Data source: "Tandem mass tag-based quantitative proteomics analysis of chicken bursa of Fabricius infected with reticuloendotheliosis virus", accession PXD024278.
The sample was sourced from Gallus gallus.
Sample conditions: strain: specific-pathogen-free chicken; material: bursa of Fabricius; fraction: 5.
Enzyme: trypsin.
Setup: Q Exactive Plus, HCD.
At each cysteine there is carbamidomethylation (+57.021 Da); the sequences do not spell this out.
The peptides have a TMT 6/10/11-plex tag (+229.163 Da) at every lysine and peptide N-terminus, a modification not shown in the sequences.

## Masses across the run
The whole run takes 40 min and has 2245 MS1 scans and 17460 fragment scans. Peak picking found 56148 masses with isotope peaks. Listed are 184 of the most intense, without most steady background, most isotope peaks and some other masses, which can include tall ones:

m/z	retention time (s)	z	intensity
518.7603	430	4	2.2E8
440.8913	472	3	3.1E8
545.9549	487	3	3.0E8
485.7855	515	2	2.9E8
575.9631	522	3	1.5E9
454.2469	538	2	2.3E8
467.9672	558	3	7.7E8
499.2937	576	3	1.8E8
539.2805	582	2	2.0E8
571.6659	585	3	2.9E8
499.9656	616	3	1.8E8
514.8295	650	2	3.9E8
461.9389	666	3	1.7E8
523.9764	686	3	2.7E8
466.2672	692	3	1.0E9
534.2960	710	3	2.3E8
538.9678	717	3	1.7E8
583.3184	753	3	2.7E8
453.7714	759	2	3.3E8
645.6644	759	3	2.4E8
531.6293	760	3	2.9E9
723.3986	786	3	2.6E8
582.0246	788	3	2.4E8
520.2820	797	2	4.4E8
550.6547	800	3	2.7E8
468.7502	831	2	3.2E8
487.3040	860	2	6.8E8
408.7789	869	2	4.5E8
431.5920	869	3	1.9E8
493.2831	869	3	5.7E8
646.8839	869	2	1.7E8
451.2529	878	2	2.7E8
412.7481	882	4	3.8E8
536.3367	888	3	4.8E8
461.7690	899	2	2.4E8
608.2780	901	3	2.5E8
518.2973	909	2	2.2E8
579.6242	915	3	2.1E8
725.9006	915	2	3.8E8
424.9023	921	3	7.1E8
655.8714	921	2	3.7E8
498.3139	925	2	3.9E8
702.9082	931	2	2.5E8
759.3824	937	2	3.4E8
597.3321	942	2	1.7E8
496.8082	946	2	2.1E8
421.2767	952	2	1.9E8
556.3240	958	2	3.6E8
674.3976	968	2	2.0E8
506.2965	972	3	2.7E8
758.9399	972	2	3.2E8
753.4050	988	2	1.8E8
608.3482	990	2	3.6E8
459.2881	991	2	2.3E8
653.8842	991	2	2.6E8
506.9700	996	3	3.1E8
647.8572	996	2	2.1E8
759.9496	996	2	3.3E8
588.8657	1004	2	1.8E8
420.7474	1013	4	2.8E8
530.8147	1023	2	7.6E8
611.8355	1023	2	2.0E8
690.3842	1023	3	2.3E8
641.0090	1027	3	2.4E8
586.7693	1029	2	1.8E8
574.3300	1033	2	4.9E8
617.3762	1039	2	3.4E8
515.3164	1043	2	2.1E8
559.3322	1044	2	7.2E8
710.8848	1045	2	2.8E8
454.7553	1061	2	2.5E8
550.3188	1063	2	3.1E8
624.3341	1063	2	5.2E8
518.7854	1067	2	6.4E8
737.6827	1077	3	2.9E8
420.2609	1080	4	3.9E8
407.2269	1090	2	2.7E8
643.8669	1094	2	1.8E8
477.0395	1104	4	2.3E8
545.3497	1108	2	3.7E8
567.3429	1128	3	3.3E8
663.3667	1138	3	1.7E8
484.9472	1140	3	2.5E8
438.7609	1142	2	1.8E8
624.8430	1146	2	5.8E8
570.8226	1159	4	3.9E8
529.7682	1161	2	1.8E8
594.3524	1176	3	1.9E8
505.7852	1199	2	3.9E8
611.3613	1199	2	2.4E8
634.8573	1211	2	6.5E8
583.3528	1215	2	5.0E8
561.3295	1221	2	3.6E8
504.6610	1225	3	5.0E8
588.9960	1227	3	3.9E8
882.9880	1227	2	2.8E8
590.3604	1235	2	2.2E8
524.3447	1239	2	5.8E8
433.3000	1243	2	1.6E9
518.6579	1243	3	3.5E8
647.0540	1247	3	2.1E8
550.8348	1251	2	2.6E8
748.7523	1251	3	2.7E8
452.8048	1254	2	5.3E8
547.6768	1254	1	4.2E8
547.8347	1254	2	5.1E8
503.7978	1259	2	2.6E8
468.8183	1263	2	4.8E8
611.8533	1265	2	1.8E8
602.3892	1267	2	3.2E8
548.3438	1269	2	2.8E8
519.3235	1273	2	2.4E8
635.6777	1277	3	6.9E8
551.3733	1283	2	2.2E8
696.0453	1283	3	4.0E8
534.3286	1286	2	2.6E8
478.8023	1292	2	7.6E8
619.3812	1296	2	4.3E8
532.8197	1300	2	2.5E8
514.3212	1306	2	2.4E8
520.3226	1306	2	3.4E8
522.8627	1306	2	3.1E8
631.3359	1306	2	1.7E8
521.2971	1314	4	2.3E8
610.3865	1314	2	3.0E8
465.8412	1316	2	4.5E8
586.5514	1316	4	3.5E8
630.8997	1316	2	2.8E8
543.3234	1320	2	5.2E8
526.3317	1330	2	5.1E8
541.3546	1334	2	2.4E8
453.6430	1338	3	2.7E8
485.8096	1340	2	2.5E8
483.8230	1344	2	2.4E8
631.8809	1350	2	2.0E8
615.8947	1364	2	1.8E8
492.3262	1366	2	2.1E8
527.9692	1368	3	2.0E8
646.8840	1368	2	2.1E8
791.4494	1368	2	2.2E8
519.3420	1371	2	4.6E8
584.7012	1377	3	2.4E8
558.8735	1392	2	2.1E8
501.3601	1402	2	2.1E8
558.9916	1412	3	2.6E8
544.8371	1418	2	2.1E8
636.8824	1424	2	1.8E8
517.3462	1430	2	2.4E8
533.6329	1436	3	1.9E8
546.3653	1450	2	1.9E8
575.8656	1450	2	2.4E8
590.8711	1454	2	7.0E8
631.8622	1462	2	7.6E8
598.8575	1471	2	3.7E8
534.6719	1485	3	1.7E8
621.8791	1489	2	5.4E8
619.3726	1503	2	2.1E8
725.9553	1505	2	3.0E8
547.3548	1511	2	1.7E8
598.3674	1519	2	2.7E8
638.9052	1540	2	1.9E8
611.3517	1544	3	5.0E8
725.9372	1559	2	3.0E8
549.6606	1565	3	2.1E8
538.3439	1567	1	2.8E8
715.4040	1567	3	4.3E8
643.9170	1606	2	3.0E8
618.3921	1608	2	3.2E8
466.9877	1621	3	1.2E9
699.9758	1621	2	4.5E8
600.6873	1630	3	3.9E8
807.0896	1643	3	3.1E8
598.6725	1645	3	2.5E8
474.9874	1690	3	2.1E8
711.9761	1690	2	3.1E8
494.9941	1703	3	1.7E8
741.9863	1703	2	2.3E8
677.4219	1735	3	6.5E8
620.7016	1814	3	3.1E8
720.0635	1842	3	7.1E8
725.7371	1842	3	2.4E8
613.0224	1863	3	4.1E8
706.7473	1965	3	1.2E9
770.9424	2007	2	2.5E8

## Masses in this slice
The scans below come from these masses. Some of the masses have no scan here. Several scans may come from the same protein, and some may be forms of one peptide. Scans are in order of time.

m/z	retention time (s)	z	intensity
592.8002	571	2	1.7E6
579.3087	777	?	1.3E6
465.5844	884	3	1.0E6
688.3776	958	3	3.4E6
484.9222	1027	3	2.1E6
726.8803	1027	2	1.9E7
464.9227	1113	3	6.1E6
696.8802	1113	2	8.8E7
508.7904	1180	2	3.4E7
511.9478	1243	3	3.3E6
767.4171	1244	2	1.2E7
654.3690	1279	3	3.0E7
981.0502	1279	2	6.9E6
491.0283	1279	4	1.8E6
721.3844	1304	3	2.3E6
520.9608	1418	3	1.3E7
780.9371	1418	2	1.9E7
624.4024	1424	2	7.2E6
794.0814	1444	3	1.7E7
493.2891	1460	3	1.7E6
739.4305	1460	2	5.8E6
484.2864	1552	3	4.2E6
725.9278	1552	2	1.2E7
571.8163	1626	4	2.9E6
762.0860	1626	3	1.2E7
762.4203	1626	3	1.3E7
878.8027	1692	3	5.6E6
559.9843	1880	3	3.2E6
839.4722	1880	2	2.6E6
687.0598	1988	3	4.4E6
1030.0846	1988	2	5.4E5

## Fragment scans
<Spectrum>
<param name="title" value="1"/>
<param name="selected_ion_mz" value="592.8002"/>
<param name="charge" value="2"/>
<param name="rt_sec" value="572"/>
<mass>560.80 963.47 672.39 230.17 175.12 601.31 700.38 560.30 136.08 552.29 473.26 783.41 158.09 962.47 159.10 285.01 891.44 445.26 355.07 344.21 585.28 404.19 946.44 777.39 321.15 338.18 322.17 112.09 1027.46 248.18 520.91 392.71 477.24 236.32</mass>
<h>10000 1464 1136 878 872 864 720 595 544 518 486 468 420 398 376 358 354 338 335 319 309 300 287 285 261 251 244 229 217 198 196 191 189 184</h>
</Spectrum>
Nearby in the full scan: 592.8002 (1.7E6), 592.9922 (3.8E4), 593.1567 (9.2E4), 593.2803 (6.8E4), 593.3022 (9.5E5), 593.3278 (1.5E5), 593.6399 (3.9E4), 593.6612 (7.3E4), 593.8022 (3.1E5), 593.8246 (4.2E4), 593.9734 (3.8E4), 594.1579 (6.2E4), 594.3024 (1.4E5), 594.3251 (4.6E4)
Peak identities: immonium R-NH3 112.09, immonium Y 136.08, y1-NH3 158.09, y1 175.12, cleaved tag 230.17, y2-NH3 321.15, y2 338.18, b1 344.21, a2 445.26, b2 473.26, prec-CH4SO(2+) 560.80, b3 601.31, a4 672.39, b4 700.38, y6-CH4SO 777.39
Best hit: NEQVM[+15.9949]YR
Estimated probability: 0.99

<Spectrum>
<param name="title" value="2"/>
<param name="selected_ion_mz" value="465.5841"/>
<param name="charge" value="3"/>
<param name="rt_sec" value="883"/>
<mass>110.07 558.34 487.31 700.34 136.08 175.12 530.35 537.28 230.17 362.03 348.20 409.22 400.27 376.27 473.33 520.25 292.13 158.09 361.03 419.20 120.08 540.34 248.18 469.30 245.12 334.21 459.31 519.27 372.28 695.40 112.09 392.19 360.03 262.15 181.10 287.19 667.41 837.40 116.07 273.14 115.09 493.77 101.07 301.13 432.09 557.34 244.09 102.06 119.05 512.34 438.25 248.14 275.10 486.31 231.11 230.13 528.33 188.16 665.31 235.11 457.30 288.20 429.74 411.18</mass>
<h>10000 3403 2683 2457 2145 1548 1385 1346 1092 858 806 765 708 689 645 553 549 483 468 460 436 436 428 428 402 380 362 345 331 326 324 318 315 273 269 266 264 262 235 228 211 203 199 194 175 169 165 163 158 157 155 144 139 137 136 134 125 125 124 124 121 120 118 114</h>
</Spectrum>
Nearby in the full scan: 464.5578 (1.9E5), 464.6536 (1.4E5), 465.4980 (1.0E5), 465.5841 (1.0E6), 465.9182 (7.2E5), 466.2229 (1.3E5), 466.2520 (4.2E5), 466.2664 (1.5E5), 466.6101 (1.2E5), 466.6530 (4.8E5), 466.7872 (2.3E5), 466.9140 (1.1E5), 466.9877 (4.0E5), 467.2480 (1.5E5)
Peak identities: immonium Q 101.07, immonium H 110.07, immonium R-NH3 112.09, immonium F 120.08, immonium Y 136.08, y1-NH3 158.09, y1 175.12, cleaved tag 230.17, int FS 235.11, y2-NH3 245.12, y2 262.15, int HY-CO 273.14, b1 287.19, int YQ 292.13, int HY 301.13, b5(2+) 348.20, a2 372.28, y3-NH3 392.19, b2 400.27, y3 409.22, y6(2+) 419.20, b6(2+) 429.74, a3 459.31, b3-H2O 469.30, b3 487.31, b7(2+) 493.77, y4-H2O 519.27, y4-NH3 520.25, a4 530.35, y4 537.28, b4-H2O 540.34, b4 558.34, a5 667.41, b5 695.40, y5 700.34, y6 837.40
Best hit: GLSAHYQFSR
Estimated probability: 0.99

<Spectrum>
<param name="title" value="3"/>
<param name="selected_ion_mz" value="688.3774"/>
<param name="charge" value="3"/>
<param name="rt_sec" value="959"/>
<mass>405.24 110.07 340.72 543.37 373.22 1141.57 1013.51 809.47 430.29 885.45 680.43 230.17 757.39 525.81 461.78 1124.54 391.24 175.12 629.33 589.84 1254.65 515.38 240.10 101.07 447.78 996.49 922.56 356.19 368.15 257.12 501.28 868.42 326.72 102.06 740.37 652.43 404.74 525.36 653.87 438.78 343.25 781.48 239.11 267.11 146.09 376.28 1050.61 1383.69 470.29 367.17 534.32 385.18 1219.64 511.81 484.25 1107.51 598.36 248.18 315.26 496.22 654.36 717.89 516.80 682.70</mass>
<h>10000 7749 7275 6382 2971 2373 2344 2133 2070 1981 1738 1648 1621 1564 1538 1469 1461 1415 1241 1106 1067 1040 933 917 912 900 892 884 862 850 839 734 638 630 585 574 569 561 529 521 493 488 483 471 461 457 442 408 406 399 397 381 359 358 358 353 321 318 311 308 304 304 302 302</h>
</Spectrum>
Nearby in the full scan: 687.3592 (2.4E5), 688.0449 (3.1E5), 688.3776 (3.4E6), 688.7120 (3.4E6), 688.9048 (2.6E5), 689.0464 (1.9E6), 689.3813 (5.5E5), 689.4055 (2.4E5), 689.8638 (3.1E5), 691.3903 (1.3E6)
Peak identities: immonium Q 101.07, immonium E 102.06, immonium H 110.07, y1 175.12, cleaved tag 230.17, int HE-CO 239.11, int QQ 257.12, int HE 267.11, a1 315.26, b4(2+) 340.72, b1 343.25, y3-NH3 356.19, y3 373.22, int QQQ 385.18, b5(2+) 405.24, b2 430.29, b6(2+) 461.78, y4-NH3 484.25, y4 501.28, a3 515.38, b7-H2O(2+) 516.80, b3-H2O 525.36, b7(2+) 525.81, b3 543.37, b8(2+) 589.84, y5 629.33, a4 652.43, b9(2+) 653.87, b4 680.43, prec-NH3(3+) 682.70, b10(2+) 717.89, y6-NH3 740.37, y6 757.39, a5 781.48, b5 809.47, y7-NH3 868.42, y7 885.45, b6 922.56, y8-NH3 996.49, y8 1013.51, b7 1050.61, y9-NH3 1124.54, y9 1141.57, y10 1254.65, y11 1383.69
Best hit: LSIHEIQQQQQQPTR
Estimated probability: 0.99

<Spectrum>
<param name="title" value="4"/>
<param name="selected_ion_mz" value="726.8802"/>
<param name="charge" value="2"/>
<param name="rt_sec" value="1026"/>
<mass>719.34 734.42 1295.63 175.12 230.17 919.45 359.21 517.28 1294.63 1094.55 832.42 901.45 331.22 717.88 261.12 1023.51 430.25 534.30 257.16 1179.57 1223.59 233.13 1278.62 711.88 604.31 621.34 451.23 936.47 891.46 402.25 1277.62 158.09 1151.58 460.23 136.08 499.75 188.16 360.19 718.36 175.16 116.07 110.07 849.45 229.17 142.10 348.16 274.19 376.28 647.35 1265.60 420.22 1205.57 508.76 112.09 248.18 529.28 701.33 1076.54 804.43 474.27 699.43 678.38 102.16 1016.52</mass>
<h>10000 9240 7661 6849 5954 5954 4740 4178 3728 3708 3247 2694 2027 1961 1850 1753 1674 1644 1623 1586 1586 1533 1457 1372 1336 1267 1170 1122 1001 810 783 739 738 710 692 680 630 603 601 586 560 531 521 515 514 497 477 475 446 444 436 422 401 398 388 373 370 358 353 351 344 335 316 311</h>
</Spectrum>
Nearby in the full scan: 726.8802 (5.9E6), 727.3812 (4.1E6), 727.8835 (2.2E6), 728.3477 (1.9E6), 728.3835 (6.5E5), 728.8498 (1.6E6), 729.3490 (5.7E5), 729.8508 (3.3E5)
Peak identities: immonium R-NH3 112.09, immonium Y 136.08, y1-NH3 158.09, y1 175.12, cleaved tag 230.17, int PY-CO 233.13, y2-NH3 257.16, int PY 261.12, y2 274.19, a1 331.22, int SPY 348.16, b1 359.21, int PYV 360.19, a2 402.25, y3-NH3 420.22, b2 430.25, y8-NH3(2+) 460.23, b3 517.28, y4 534.30, b4 604.31, y5 621.34, b5-H2O 701.33, prec-H2O(2+) 717.88, b5 719.34, y6 734.42, a6 804.43, b6 832.42, y7 849.45, a7 891.46, b7-H2O 901.45, b7 919.45, y8 936.47, b8 1016.52, y9 1023.51, y10-H2O 1076.54, y10 1094.55, a9 1151.58, b9 1179.57
Best hit: EASSDLSPYVR
Estimated probability: 0.99

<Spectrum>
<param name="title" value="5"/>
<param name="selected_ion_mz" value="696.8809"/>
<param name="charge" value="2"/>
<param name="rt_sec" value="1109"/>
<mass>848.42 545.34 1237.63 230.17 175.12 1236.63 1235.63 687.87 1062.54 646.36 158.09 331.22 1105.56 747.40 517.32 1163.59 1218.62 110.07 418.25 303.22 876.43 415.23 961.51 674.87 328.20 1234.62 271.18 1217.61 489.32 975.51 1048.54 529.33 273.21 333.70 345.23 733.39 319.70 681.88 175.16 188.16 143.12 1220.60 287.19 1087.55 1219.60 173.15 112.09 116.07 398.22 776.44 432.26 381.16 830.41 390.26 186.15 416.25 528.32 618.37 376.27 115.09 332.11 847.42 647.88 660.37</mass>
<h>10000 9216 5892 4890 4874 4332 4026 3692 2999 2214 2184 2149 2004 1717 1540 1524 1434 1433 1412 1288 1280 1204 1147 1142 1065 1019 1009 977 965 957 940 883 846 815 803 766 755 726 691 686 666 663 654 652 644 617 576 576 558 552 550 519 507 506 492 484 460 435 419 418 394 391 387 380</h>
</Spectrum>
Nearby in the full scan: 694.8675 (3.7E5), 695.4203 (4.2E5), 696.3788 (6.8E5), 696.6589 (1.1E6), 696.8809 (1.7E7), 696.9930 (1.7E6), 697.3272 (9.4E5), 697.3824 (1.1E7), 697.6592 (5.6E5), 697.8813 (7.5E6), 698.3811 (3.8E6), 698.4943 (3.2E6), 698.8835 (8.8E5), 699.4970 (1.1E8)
Peak identities: immonium R-NH3 112.09, y1-NH3 158.09, y1 175.12, cleaved tag 230.17, y2-NH3 271.18, a1 303.22, y3-NH3 328.20, b1 331.22, int ESD 332.11, y3 345.23, a2 390.26, y4-NH3 415.23, b2 418.25, y4 432.26, a3 489.32, b3 517.32, y5-NH3 528.32, y5 545.34, a4 618.37, b4 646.36, y6 660.37, prec-H2O(2+) 687.87, b5 733.39, y7 747.40, b6-H2O 830.41, b6 848.42, y8 876.43, b7 961.51, y9 975.51, b8 1048.54, y10 1062.54, b9-H2O 1087.55, b9 1105.56
Best hit: TSVESDISGLR
Estimated probability: 0.99

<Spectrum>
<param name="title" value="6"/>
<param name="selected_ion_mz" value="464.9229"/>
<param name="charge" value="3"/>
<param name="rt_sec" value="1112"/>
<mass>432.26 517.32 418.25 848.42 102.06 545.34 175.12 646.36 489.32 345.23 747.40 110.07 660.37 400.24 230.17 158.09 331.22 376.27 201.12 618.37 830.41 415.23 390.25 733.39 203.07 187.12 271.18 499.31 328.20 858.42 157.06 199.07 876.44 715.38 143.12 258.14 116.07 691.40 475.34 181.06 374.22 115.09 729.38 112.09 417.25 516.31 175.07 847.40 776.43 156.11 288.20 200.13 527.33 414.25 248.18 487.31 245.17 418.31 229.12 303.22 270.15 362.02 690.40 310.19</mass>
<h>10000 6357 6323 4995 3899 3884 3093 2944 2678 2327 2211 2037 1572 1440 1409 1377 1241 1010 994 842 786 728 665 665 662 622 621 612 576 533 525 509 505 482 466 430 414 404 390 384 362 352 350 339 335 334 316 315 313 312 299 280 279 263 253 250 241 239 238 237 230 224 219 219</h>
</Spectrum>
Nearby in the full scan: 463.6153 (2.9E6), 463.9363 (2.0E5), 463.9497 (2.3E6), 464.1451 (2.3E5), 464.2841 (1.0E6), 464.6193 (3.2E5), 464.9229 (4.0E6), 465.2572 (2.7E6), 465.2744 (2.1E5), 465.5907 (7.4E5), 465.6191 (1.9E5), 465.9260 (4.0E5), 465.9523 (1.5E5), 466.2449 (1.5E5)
The same neutral mass as scan 5, in a different charge state and at about the same time. Recurring here: scan 5's b6, y1, y3, y4, y5, y6, y7 and y8.
Peak identities: immonium E 102.06, immonium R-NH3 112.09, y1-NH3 158.09, int SD-CO 175.07, y1 175.12, int IS 201.12, int SD 203.07, int VE 229.12, cleaved tag 230.17, int ISG 258.14, y2-NH3 271.18, y2 288.20, a1 303.22, y3-NH3 328.20, b1 331.22, y3 345.23, a2 390.25, b2-H2O 400.24, y4-H2O 414.25, y4-NH3 415.23, b2 418.25, y4 432.26, a3 489.32, b3-H2O 499.31, b3 517.32, y5-H2O 527.33, y5 545.34, a4 618.37, b4 646.36, y6 660.37, b5-H2O 715.38, y7-H2O 729.38, b5 733.39, y7 747.40, b6-H2O 830.41, b6 848.42, y8-H2O 858.42, y8 876.44
Best hit: TSVESDISGLR
Estimated probability: 0.99

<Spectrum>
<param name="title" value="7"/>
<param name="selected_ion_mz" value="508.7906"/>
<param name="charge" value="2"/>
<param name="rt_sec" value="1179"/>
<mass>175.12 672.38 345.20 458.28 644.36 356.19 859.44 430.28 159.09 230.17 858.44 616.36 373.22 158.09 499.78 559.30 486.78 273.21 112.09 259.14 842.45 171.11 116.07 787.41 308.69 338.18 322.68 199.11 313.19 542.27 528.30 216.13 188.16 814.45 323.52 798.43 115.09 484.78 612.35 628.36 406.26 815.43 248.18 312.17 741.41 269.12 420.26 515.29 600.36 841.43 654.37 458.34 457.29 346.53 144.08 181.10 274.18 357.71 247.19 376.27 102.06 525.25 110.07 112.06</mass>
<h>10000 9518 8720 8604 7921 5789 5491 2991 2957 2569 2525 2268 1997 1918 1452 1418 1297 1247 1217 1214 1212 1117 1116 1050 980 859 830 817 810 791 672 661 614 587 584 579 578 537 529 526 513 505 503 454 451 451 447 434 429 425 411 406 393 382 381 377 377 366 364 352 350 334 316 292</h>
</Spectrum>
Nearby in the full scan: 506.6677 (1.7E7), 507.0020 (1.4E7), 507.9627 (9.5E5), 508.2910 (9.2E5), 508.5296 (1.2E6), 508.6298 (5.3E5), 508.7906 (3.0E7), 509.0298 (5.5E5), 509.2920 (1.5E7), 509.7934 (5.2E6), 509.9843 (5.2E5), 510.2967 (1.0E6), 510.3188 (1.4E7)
Peak identities: none made
Best hit: unassigned

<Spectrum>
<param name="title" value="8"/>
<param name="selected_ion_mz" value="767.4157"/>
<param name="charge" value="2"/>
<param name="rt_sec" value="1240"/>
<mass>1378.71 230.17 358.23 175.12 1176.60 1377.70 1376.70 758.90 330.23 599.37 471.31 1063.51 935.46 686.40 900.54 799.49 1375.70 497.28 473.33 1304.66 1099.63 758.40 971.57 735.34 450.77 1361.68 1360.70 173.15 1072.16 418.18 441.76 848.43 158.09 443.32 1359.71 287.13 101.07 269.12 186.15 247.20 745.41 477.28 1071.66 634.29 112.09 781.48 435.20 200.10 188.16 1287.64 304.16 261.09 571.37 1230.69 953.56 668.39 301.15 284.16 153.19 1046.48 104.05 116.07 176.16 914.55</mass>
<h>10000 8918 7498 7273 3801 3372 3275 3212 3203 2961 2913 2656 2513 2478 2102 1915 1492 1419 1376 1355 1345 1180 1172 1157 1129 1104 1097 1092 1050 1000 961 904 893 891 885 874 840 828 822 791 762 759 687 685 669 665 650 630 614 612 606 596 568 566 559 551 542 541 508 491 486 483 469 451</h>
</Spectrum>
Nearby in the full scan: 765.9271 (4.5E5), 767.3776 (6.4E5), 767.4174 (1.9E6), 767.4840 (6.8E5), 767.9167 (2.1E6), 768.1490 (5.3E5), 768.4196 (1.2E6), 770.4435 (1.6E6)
Peak identities: immonium Q 101.07, immonium M 104.05, immonium R-NH3 112.09, y1-NH3 158.09, y1 175.12, int AQ 200.10, cleaved tag 230.17, int ME 261.09, y2-NH3 287.13, int TAQ 301.15, y2 304.16, a1 330.23, b1 358.23, y3-NH3 418.18, y3 435.20, a2 443.32, b2 471.31, a3 571.37, b3 599.37, y5 634.29, b4-H2O 668.39, b4 686.40, y6 735.34, prec-H2O(2+) 758.40, prec-NH3(2+) 758.90, b5-H2O 781.48, b5 799.49, y7 848.43, b6 900.54, y8 935.46, b7-H2O 953.56, b7 971.57, y9-NH3 1046.48, y9 1063.51, b8 1099.63, y10 1176.60, b10 1359.71, b10 iso1 1360.70
Best hit: QLQSLTAQMER
Estimated probability: 0.99

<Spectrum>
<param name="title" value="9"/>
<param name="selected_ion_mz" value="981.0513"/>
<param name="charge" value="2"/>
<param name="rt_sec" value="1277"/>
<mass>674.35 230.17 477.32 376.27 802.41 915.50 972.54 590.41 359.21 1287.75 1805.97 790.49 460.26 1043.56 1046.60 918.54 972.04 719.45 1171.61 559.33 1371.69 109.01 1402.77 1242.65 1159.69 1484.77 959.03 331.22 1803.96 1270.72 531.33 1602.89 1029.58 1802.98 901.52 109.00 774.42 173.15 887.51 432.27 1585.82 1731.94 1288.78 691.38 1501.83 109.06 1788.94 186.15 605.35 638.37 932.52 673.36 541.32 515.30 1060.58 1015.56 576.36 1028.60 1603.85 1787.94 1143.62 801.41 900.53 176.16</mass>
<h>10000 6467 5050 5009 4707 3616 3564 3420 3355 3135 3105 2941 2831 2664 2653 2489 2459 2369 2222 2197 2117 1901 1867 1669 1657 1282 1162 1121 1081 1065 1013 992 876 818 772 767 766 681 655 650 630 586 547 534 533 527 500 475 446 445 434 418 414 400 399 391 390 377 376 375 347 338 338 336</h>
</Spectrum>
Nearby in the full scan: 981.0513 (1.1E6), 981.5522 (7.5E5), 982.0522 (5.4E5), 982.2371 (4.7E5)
Peak identities: cleaved tag 230.17, a1 331.22, b1 359.21, y1 376.27, a2 432.27, b2 460.26, y2 477.32, a3 531.33, b3-H2O 541.32, b3 559.33, y3 590.41, b4 674.35, y4 719.45, a5 774.42, y5 790.49, b5 802.41, a6 887.51, y6-H2O 900.53, y6-NH3 901.52, b6 915.50, y6 918.54, prec-H2O(2+) 972.04, prec-NH3(2+) 972.54, a7 1015.56, y7-H2O 1028.60, y7-NH3 1029.58, b7 1043.56, y7 1046.60, a8 1143.62, y8 1159.69, b8 1171.61, b9 1242.65, y9-NH3 1270.72, y9 1287.75, b10 1371.69, y10 1402.77, b11 1484.77, y11 1501.83, b12 1585.82, y12 1602.89
Best hit: ETVDQLQQAEITK
Estimated probability: 0.99

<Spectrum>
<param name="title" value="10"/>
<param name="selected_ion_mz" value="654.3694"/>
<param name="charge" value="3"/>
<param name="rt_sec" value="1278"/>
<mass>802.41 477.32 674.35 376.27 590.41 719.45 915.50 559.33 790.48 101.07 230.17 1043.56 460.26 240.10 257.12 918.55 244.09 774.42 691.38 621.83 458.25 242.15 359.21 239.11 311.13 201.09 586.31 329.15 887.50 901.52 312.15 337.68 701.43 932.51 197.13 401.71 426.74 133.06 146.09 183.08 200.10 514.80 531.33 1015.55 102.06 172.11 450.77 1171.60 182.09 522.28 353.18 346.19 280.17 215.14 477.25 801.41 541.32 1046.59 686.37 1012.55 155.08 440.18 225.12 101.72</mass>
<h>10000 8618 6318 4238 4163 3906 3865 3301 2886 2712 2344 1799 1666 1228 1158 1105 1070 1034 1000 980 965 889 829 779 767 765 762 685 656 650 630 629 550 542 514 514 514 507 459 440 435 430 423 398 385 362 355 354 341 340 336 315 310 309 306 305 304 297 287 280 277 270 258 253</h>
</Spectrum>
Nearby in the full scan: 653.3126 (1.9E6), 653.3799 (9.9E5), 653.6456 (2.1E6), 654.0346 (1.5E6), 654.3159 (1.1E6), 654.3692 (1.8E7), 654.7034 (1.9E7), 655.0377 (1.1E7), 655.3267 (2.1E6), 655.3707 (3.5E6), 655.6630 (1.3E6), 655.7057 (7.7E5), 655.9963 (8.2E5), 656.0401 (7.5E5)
Same neutral mass as scan 9, in a different charge state and at about the same time. Recurring here: scan 9's b7, b8, y1, y2, y3, y4, y5 and y6.
Peak identities: immonium Q 101.07, immonium E 102.06, int QA-CO 172.11, int AE-H2O 183.08, int IT-H2O 197.13, int QA 200.10, int AE 201.09, int IT 215.14, cleaved tag 230.17, int QL 242.15, int DQ 244.09, int QQ 257.12, int QAE-H2O 311.13, int QAE 329.15, b1 359.21, y1 376.27, y6-H2O(2+) 450.77, b2 460.26, y2 477.32, y7-H2O(2+) 514.80, a3 531.33, b3-H2O 541.32, b3 559.33, y3 590.41, b4 674.35, y4-H2O 701.43, y4 719.45, a5 774.42, y5 790.48, b5 802.41, a6 887.50, y6-NH3 901.52, b6 915.50, y6 918.55, b7 1043.56, b8 1171.60
Best hit: ETVDQLQQAEITK
Estimated probability: 0.99

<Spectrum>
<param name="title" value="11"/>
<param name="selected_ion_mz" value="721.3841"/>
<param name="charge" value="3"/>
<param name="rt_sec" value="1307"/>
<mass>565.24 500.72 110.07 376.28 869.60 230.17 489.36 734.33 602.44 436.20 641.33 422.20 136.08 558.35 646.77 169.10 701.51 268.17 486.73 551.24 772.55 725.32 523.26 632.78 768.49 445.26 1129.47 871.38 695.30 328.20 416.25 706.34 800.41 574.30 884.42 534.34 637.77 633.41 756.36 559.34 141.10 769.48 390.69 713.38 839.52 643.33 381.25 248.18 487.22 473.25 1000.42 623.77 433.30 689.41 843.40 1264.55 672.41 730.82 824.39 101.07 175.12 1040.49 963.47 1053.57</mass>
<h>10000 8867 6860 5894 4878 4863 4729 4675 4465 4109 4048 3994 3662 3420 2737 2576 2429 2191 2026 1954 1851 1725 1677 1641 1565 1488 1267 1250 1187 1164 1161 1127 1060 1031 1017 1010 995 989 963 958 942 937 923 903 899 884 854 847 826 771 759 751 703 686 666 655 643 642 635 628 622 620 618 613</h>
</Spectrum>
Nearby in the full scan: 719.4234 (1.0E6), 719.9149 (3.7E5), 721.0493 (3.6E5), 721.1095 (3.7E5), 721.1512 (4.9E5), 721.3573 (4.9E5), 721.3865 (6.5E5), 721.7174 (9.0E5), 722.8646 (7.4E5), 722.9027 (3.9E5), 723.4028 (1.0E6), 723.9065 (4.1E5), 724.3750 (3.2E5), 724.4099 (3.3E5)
Peak identities: immonium Q 101.07, immonium H 110.07, immonium Y 136.08, int PA-CO 141.10, int PA 169.10, cleaved tag 230.17, int PAV 268.17, y1 376.28, int PAVL 381.25, b5(2+) 436.20, y2 489.36, b6(2+) 500.72, b7(2+) 565.24, b3 574.30, y3 602.44, b8-H2O(2+) 637.77, b8(2+) 646.77, b9(2+) 695.30, y4 701.51, a4 706.34, b10(2+) 730.82, b4 734.33, y5 772.55, y6 869.60, b5 871.38, b13-H2O(2+) 884.42, b6 1000.42, b7 1129.47
Best hit: EQSCHEEYPAVLIK via the M+1 peak
Estimated probability: 0.99

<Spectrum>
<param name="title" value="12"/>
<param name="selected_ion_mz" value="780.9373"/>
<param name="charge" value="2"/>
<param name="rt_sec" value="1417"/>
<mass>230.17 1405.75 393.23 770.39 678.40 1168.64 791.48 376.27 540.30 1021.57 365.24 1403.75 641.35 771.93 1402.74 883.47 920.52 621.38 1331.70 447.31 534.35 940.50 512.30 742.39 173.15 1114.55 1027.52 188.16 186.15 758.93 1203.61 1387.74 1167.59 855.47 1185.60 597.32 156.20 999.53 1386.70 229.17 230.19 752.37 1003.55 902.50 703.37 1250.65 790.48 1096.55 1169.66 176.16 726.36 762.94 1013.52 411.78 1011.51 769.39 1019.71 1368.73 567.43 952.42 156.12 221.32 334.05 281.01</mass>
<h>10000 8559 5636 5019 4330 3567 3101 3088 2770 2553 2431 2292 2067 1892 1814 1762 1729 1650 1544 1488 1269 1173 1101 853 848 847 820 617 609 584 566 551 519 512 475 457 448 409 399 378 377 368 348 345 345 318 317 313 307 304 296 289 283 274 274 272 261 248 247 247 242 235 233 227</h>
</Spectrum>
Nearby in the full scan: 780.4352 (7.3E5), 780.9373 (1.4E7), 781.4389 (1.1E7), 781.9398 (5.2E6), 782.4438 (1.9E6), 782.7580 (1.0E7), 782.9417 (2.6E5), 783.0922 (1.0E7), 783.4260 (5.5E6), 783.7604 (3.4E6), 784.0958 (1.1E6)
Peak identities: cleaved tag 230.17, a1 365.24, y1 376.27, b1 393.23, y2 447.31, a2 512.30, y3 534.35, b2 540.30, y4 621.38, b3 641.35, y5 678.40, a4 742.39, b4 770.39, prec-H2O(2+) 771.93, y6 791.48, b5 883.47, y7 920.52, b6 940.50, a7 999.53, y8-H2O 1003.55, y8 1021.57, b7 1027.52, b8-H2O 1096.55, b8 1114.55, b9-H2O 1167.59, y9 1168.64, b9 1185.60
Best hit: YFTELGSSAK
Estimated probability: 0.99

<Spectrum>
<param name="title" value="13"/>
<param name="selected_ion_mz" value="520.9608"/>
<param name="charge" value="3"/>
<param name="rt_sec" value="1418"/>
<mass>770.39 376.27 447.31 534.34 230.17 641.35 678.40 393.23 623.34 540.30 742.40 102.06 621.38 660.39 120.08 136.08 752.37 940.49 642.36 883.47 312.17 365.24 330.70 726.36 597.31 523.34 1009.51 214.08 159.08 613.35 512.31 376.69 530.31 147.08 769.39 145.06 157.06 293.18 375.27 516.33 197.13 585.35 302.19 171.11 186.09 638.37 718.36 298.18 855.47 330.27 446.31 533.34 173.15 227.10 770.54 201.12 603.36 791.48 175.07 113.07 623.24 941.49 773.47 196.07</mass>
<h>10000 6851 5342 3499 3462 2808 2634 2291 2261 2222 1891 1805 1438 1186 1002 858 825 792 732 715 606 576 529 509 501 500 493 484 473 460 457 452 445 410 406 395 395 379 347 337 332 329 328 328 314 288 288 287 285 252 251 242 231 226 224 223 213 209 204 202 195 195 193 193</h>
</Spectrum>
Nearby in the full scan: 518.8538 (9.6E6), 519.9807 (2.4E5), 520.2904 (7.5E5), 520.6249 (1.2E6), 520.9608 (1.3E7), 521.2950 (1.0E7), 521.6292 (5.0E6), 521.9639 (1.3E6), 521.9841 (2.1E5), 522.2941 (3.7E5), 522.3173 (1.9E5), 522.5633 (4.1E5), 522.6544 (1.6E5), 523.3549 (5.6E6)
Same neutral mass as scan 12, in a different charge state and at about the same time. Shared peaks include that scan's b5, b6, y1, y2, y3, y4, y5 and y6.
Peak identities: immonium E 102.06, immonium F 120.08, immonium Y 136.08, int GS 145.06, int SS-CO 147.08, int SS-H2O 157.06, int SA 159.08, int LG 171.11, int SS 175.07, cleaved tag 230.17, y4-H2O(2+) 302.19, y5-H2O(2+) 330.70, a1 365.24, y1 376.27, b1 393.23, y2 447.31, a2 512.31, y3-H2O 516.33, y3 534.34, b2 540.30, y4-H2O 603.36, a3 613.35, y4 621.38, b3-H2O 623.34, b3 641.35, y5-H2O 660.39, y5 678.40, a4 742.40, b4-H2O 752.37, b4 770.39, y6-H2O 773.47, y6 791.48, b5 883.47, b6 940.49, b7-H2O 1009.51
Best hit: YFTELGSSAK
Estimated probability: 0.99

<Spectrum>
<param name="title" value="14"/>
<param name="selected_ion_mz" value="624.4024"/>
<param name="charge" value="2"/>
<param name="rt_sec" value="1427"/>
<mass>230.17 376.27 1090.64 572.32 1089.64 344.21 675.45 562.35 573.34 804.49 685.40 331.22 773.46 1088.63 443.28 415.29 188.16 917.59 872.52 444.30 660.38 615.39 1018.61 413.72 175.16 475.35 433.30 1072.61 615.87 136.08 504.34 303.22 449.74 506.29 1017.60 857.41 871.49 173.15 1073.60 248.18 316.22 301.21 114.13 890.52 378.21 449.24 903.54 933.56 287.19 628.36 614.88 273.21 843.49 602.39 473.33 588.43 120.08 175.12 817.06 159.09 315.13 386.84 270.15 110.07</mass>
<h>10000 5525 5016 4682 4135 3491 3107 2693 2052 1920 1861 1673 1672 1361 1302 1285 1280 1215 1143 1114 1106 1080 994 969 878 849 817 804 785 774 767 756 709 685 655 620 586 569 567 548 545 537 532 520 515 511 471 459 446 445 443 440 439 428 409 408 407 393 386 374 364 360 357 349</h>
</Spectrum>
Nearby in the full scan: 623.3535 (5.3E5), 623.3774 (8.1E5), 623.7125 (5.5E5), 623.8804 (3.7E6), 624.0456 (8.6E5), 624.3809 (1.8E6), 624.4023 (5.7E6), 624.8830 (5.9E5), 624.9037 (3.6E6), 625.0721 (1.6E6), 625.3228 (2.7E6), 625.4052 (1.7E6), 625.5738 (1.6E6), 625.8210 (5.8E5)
Peak identities: cleaved tag 230.17, a1 303.22, b1 331.22, y1 376.27, b2 444.30, y2 475.35, b3 573.34, y3 588.43, prec-H2O(2+) 615.39, b4 660.38, y4 675.45, b5 773.46, y5 804.49, b6 872.52, y6 917.59
Best hit: TIESLVK
Estimated probability: 0.60
Not ruled out: TLESLVK (prob. 0.40)
The sequence fits with Ile and with Leu.

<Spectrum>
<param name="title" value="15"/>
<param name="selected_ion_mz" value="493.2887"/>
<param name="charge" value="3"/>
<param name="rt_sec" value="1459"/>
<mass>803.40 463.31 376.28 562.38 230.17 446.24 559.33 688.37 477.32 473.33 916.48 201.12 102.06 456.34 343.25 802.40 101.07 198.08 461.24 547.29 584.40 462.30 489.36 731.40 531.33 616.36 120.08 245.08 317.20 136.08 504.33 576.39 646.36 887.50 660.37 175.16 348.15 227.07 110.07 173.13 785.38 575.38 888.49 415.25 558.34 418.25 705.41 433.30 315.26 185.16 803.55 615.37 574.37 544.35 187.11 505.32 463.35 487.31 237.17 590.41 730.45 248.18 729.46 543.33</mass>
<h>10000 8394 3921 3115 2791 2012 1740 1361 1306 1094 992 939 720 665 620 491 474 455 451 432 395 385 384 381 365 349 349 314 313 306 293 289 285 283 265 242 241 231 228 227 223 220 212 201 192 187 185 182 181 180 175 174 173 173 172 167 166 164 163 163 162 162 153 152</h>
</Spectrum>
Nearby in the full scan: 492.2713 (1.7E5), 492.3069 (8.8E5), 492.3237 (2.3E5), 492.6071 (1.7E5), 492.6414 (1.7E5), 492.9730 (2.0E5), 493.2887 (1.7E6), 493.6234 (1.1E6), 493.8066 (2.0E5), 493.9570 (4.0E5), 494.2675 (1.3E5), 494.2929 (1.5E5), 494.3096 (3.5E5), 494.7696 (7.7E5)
Peak identities: immonium E 102.06, int VS 187.11, int ED-H2O 227.07, cleaved tag 230.17, int ED 245.08, b1 317.20, y1 376.28, a2 418.25, b2 446.24, y2 463.31, a3 531.33, b3 559.33, y3 562.38, b4 688.37, b5-H2O 785.38, b5 803.40, a6 888.49, b6 916.48
Best hit: SELEDIVSK
Estimated probability: 0.99

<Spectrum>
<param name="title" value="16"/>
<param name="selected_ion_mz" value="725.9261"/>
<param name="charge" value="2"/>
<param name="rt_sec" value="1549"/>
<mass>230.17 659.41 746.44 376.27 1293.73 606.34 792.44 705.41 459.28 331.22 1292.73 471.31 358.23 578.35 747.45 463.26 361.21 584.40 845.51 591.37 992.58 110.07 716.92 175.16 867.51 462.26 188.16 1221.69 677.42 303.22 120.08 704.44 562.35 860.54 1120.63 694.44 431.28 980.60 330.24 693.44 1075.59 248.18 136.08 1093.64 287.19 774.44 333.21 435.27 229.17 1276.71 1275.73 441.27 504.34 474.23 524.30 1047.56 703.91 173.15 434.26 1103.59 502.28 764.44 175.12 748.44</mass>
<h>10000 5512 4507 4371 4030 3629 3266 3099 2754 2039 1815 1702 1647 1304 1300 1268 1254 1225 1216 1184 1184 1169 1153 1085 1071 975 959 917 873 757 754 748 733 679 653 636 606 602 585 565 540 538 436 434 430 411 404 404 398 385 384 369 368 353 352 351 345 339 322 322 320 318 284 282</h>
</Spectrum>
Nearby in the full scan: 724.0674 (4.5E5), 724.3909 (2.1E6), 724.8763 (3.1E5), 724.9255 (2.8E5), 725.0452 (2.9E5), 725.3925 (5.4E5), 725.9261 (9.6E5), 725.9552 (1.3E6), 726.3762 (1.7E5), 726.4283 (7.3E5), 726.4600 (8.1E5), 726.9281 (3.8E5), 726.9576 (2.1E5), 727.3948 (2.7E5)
Peak identities: immonium F 120.08, cleaved tag 230.17, a1 303.22, b1 331.22, y1 376.27, a2 431.28, b2-H2O 441.27, b2 459.28, y2 562.35, a3 578.35, b3 606.34, y3 659.41, a4 677.42, b4 705.41, prec-H2O(2+) 716.92, y4 746.44, b5-H2O 774.44, b5 792.44, y5 845.51, y6 992.58, y7 1120.63
Best hit: TQFVSPWK
Estimated probability: 0.99
Probably co-isolated: QLIYLSQK [z=2] - b2 471.31, b3 584.40, y3 591.37, b5 860.54, y5 867.51, y6 980.60

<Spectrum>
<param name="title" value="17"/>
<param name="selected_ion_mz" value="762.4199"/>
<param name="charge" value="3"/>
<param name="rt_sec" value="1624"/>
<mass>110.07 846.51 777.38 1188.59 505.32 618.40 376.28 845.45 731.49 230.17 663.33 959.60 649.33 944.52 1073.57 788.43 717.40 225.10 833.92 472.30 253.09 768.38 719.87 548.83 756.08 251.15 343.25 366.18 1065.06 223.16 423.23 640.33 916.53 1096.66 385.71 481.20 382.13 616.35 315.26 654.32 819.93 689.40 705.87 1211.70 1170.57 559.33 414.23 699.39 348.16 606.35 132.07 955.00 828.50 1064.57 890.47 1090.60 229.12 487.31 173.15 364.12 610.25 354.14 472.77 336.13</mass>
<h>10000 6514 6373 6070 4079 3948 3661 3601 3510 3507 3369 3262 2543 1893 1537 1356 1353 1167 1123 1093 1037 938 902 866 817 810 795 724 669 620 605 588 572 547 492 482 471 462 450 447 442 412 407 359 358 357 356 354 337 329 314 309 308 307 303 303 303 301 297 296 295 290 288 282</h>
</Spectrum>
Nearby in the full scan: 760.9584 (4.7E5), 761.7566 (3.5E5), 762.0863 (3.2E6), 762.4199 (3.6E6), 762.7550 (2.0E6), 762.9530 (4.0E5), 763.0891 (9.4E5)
Peak identities: immonium H 110.07, int HL-CO 223.16, int DH-CO 225.10, int VE 229.12, cleaved tag 230.17, int HL 251.15, int DH 253.09, a1 315.26, b1 343.25, int EDH-H2O 364.12, int DHL 366.18, y1 376.28, int EDH 382.13, b2 472.30, int VEDH 481.20, y2-H2O 487.31, y2 505.32, y7(2+) 548.83, b3 559.33, y8(2+) 606.35, b4 616.35, y3 618.40, b11-H2O(2+) 654.32, b11(2+) 663.33, a5 689.40, b5-H2O 699.39, b5 717.40, b12(2+) 719.87, y4 731.49, prec-H2O(3+) 756.08, b13-H2O(2+) 768.38, b13(2+) 777.38, b6 788.43, y5-H2O 828.50, b14(2+) 833.92, b7 845.45, y5 846.51, b15(2+) 890.47, a8 916.53, b8 944.52, b16(2+) 955.00, y6 959.60, b9 1073.57, y7 1096.66, b10-H2O 1170.57, b10 1188.59
Best hit: LESGTAGVEDHLDLLEK via the M+1 peak
Estimated probability: 0.99

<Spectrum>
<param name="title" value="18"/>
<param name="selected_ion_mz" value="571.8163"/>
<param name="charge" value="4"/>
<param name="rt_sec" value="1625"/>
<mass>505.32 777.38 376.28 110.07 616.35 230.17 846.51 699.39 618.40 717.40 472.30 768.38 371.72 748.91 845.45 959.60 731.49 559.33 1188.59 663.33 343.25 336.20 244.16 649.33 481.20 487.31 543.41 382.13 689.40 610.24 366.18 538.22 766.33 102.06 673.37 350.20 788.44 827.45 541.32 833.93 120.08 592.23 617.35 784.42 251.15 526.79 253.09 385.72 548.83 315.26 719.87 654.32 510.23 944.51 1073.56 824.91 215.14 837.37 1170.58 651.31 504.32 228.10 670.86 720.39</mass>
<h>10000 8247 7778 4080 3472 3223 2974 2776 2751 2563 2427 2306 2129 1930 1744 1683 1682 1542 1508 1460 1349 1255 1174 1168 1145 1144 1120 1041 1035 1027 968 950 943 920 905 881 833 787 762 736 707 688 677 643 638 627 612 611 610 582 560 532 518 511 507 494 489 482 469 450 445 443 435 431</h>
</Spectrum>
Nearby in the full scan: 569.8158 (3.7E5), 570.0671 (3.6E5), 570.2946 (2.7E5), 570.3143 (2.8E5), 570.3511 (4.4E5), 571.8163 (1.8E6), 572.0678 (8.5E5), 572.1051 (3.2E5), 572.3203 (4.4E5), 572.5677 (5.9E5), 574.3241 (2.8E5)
Peak identities: immonium E 102.06, immonium H 110.07, cleaved tag 230.17, y2-H2O(2+) 244.16, int HL 251.15, int DH 253.09, a1 315.26, b1 343.25, int DHL 366.18, y1 376.28, int EDH 382.13, b2 472.30, int VEDH 481.20, y2-H2O 487.31, y2 505.32, b3-H2O 541.32, y7(2+) 548.83, b3 559.33, b4 616.35, y3 618.40, b11-H2O(2+) 654.32, b11(2+) 663.33, y9(2+) 670.86, a5 689.40, b5-H2O 699.39, b5 717.40, b12(2+) 719.87, y4 731.49, y11(2+) 748.91, b13-H2O(2+) 768.38, b13(2+) 777.38, y12(2+) 784.42, b6 788.44, b14-H2O(2+) 824.91, b14(2+) 833.93, b7 845.45, y5 846.51, b8 944.51, y6 959.60, b9 1073.56, b10-H2O 1170.58, b10 1188.59
Best hit: LESGTAGVEDHLDLLEK
Estimated probability: 0.99

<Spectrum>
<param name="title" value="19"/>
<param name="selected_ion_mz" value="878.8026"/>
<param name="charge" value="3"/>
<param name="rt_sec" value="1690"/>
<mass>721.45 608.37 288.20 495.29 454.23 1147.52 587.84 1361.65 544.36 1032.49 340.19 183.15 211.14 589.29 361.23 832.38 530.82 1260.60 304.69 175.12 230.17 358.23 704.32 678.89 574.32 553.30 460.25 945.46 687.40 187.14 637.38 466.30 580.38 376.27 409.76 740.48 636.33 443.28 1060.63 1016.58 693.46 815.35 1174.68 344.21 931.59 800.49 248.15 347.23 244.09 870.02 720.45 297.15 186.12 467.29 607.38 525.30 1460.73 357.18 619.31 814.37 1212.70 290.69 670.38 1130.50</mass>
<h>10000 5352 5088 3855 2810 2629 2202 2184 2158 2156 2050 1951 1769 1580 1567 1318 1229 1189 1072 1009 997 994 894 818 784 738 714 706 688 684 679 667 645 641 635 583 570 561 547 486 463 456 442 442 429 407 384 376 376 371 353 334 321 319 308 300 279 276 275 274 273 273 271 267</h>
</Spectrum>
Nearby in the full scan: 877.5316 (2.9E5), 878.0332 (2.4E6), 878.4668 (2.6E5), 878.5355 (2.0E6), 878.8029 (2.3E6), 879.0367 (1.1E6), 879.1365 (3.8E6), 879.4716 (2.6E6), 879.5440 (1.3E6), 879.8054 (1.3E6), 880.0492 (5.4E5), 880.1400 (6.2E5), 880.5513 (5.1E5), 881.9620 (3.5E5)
Peak identities: y1 175.12, int IP-CO 183.15, int IP 211.14, cleaved tag 230.17, int EN 244.09, b2(2+) 248.15, y2 288.20, b3(2+) 304.69, int PLE 340.19, int LEN 357.18, b1 358.23, b4(2+) 361.23, b5(2+) 409.76, int PLEN 454.23, y4 460.25, b6(2+) 466.30, a2 467.29, b2 495.29, b7(2+) 530.82, int PLENV 553.30, a3 580.38, b8(2+) 587.84, y5 589.29, b3 608.37, b9(2+) 637.38, b10-H2O(2+) 678.89, a4 693.46, y6 704.32, b4 721.45, b5-H2O 800.49, y7-H2O 814.37, y7-NH3 815.35, y7 832.38, b6 931.59, y8 945.46, y9 1032.49, b7 1060.63, y10-NH3 1130.50, y10 1147.52, b8 1174.68, y11 1260.60, y12 1361.65, y13 1460.73
Best hit: QHIIPLENVTIDSIQDEGDLR
Estimated probability: 0.99
Probably co-isolated: NVMILTNPVPAK [z=2] - y1 376.27, b2 443.28, y3 544.36, b3 574.32, b4 687.40, y5 740.48

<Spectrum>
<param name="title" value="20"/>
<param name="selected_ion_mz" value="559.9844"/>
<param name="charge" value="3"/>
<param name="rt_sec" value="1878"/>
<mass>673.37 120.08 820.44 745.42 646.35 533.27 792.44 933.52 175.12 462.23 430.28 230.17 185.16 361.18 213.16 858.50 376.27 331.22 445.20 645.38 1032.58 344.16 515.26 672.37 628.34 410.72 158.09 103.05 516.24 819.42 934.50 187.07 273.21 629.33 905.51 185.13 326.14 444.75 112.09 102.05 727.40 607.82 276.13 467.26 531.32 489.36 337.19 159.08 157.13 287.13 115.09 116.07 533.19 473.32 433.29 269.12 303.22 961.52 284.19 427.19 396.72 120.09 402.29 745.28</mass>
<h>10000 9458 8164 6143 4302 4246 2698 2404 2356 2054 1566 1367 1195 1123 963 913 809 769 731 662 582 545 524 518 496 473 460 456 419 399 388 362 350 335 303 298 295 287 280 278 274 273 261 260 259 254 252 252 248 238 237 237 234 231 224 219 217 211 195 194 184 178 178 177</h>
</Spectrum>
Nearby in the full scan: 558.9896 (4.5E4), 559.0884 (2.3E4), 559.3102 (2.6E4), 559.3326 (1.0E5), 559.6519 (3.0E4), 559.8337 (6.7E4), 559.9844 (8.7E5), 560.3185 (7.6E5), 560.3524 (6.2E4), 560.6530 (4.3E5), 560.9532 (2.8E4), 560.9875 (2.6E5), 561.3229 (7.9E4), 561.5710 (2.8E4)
Peak identities: immonium E 102.05, immonium R-NH3 112.09, immonium F 120.08, int LA-CO 157.13, y1-NH3 158.09, int TG 159.08, y1 175.12, int LA 185.13, int IV-CO 185.16, int GE 187.07, int IV 213.16, cleaved tag 230.17, int VLA 284.19, y2-NH3 287.13, a1 303.22, b1 331.22, y3-NH3 344.16, y3 361.18, a2 402.29, b2 430.28, y4-NH3 445.20, y4 462.23, y5-H2O 515.26, y5-NH3 516.24, y5 533.27, y6-H2O 628.34, y6-NH3 629.33, a4 645.38, y6 646.35, b4 673.37, y7-H2O 727.40, y7 745.42, a5 792.44, b5 820.44, y8 858.50, b6 933.52, b7 1032.58
Best hit: TVENFIVLATGER
Estimated probability: 0.99

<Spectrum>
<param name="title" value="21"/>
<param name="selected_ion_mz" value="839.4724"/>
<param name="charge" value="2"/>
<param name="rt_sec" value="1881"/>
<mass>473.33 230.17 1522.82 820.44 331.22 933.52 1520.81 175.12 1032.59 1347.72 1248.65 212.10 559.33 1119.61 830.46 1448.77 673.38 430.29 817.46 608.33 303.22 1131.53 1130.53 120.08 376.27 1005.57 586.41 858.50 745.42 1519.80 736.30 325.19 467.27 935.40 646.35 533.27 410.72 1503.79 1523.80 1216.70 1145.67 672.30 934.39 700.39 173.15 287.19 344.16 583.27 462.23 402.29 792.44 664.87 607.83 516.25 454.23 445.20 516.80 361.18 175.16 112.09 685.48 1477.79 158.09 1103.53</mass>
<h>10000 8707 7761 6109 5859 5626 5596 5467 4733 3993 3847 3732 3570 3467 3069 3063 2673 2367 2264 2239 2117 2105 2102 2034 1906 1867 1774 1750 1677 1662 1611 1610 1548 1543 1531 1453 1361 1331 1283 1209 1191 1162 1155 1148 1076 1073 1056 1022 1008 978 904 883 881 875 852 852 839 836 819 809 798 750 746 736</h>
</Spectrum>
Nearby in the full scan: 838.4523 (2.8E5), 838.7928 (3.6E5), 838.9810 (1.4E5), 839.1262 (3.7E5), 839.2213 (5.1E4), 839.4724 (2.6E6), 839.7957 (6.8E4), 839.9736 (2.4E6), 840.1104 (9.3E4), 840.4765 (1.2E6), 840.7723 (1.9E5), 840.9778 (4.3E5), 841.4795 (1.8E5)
The same neutral mass as scan 20, at another charge and at about the same time. Shared peaks include that scan's b7, y1, y3, y4, y5, y6, y7 and y8.
Peak identities: immonium R-NH3 112.09, immonium F 120.08, y1-NH3 158.09, y1 175.12, cleaved tag 230.17, a1 303.22, b1 331.22, y3-NH3 344.16, y3 361.18, a2 402.29, b2 430.29, y4-NH3 445.20, y4 462.23, y5-NH3 516.25, y5 533.27, b3 559.33, y6 646.35, y7 745.42, a5 792.44, b5 820.44, prec-H2O(2+) 830.46, y8 858.50, b6 933.52, y9 1005.57, b7 1032.59, y10 1119.61, b8 1145.67, b9 1216.70, y11 1248.65, y12 1347.72
Best hit: TVENFIVLATGER
Estimated probability: 0.99

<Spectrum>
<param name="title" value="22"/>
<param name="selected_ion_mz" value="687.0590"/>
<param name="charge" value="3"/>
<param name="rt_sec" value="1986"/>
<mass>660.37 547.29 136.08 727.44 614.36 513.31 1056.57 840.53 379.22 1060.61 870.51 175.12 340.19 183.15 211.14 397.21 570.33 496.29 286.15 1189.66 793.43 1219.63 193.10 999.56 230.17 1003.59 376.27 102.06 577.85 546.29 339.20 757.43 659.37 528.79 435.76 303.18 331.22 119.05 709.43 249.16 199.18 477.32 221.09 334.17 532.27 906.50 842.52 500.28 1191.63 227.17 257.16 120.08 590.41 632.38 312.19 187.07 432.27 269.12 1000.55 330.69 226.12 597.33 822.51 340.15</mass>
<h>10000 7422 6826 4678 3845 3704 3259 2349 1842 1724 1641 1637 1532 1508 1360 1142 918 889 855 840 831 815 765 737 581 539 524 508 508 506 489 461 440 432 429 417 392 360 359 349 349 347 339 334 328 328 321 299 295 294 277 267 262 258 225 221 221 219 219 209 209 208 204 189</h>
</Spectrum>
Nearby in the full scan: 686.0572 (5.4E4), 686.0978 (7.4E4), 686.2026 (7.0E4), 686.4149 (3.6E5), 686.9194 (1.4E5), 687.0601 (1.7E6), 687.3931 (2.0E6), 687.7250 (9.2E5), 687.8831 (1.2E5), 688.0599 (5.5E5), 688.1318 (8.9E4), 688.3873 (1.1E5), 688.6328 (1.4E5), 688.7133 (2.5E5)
Peak identities: immonium E 102.06, immonium Y 136.08, y1 175.12, int IP-CO 183.15, int EG 187.07, int GY-CO 193.10, int LL-CO 199.18, int IP 211.14, int GY 221.09, int LL 227.17, cleaved tag 230.17, y4(2+) 257.16, y2-NH3 286.15, y2 303.18, int LTP 312.19, b1 331.22, int GYL 334.17, int PIQ 339.20, int PLE 340.19, int PLEG 397.21, b2 432.27, y4-NH3 496.29, y4 513.31, b3 547.29, y5-NH3 597.33, y5 614.36, a4 632.38, b4 660.37, y6-H2O 709.43, y6 727.44, b5 757.43, y7-H2O 822.51, y7 840.53, a6 842.52, b6 870.51, b7 999.56, y8 1003.59, b8 1056.57, y9 1060.61, y10 1189.66, b9 1219.63
Best hit: TTDIPLEGYLLTPIQR
Estimated probability: 0.99

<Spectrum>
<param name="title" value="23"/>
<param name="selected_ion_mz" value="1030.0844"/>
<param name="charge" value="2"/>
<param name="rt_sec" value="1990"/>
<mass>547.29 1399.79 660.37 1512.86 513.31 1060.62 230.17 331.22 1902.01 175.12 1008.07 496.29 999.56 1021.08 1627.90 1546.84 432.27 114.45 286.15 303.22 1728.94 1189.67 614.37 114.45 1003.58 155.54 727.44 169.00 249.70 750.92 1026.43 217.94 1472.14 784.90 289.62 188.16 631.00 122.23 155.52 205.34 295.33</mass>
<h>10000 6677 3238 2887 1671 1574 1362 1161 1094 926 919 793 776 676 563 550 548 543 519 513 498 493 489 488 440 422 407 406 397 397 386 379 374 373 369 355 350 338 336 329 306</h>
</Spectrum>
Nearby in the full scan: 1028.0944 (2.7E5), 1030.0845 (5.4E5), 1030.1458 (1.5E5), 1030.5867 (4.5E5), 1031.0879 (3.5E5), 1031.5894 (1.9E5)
The same neutral mass as scan 22, at another charge and at about the same time. The peaks in common include scan 22's b7, y1, y4, y5, y6, y8, y9 and y10.
Peak identities: y1 175.12, cleaved tag 230.17, y2-NH3 286.15, a1 303.22, b1 331.22, b2 432.27, y4-NH3 496.29, y4 513.31, b3 547.29, y5 614.37, b4 660.37, y6 727.44, b7 999.56, y8 1003.58, prec-H2O(2+) 1021.08, y9 1060.62, y10 1189.67, y12 1399.79, y13 1512.86, b12 1546.84, y14 1627.90, y15 1728.94
Best hit: TTDIPLEGYLLTPIQR
Estimated probability: 0.99

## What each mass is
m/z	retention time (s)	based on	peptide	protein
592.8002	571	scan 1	NEQVM[+15.9949]YR	PREX1
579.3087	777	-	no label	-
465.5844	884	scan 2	GLSAHYQFSR	AP3B1
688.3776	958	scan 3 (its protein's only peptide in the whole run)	LSIHEIQQQQQQPTR	TRERF1 (rests on one peptide)
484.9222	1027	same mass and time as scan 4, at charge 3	EASSDLSPYVR	AP3B1
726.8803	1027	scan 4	EASSDLSPYVR	AP3B1
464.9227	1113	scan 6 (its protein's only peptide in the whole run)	TSVESDISGLR	KRT18 (or a close relative) (rests on one peptide)
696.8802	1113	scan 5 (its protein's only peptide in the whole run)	TSVESDISGLR	KRT18 (or a close relative) (rests on one peptide)
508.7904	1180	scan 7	no label	-
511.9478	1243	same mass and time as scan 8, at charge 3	QLQSLTAQMER	apoAIV
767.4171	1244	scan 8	QLQSLTAQMER	apoAIV
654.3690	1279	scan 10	ETVDQLQQAEITK	apoAIV
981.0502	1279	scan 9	ETVDQLQQAEITK	apoAIV
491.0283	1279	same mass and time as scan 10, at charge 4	ETVDQLQQAEITK	apoAIV
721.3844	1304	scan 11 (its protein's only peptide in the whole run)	EQSCHEEYPAVLIK via the M+1 peak	RPAP3 (rests on one peptide)
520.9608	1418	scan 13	YFTELGSSAK	apoAIV
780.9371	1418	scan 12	YFTELGSSAK	apoAIV
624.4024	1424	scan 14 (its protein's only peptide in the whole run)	TIESLVK (I or L uncertain)	AGT (rests on one peptide)
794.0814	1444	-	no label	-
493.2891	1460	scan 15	SELEDIVSK	PREX1
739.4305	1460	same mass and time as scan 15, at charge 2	SELEDIVSK	PREX1
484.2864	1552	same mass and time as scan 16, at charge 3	TQFVSPWK	AP3B1
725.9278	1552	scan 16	TQFVSPWK	AP3B1
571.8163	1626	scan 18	LESGTAGVEDHLDLLEK	apoAIV
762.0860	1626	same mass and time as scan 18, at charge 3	LESGTAGVEDHLDLLEK	apoAIV
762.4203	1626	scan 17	LESGTAGVEDHLDLLEK via the M+1 peak	apoAIV
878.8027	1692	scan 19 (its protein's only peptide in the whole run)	QHIIPLENVTIDSIQDEGDLR	PLEKHF2 (rests on one peptide)
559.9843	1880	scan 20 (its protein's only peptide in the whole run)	TVENFIVLATGER	PPIC (rests on one peptide)
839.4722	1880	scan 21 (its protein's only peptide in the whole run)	TVENFIVLATGER	PPIC (rests on one peptide)
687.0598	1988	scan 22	TTDIPLEGYLLTPIQR	PREX1
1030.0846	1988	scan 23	TTDIPLEGYLLTPIQR	PREX1

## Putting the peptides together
- Scans 1, 15, 22 and 23: 3 peptides of Phosphatidylinositol-3,4,5-trisphosphate dependent Rac exchange factor 1 (PREX1, A0A8V0ZX63). These scans cover residues 165-180, 468-474 and 486-494 of its 1656 residues.
- Scans 2, 4 and 16: 3 peptides of AP-3 complex subunit beta (AP3B1, A0A8V0YIV3). These scans cover residues 171-181, 268-275 and 900-909 of its 1113 residues.
- Scans 8, 9, 10, 12, 13, 17 and 18: 4 peptides of Apolipoprotein A-IV (apoAIV, O93601). These scans cover residues 33-55, 236-246 and 332-348 of its 366 residues.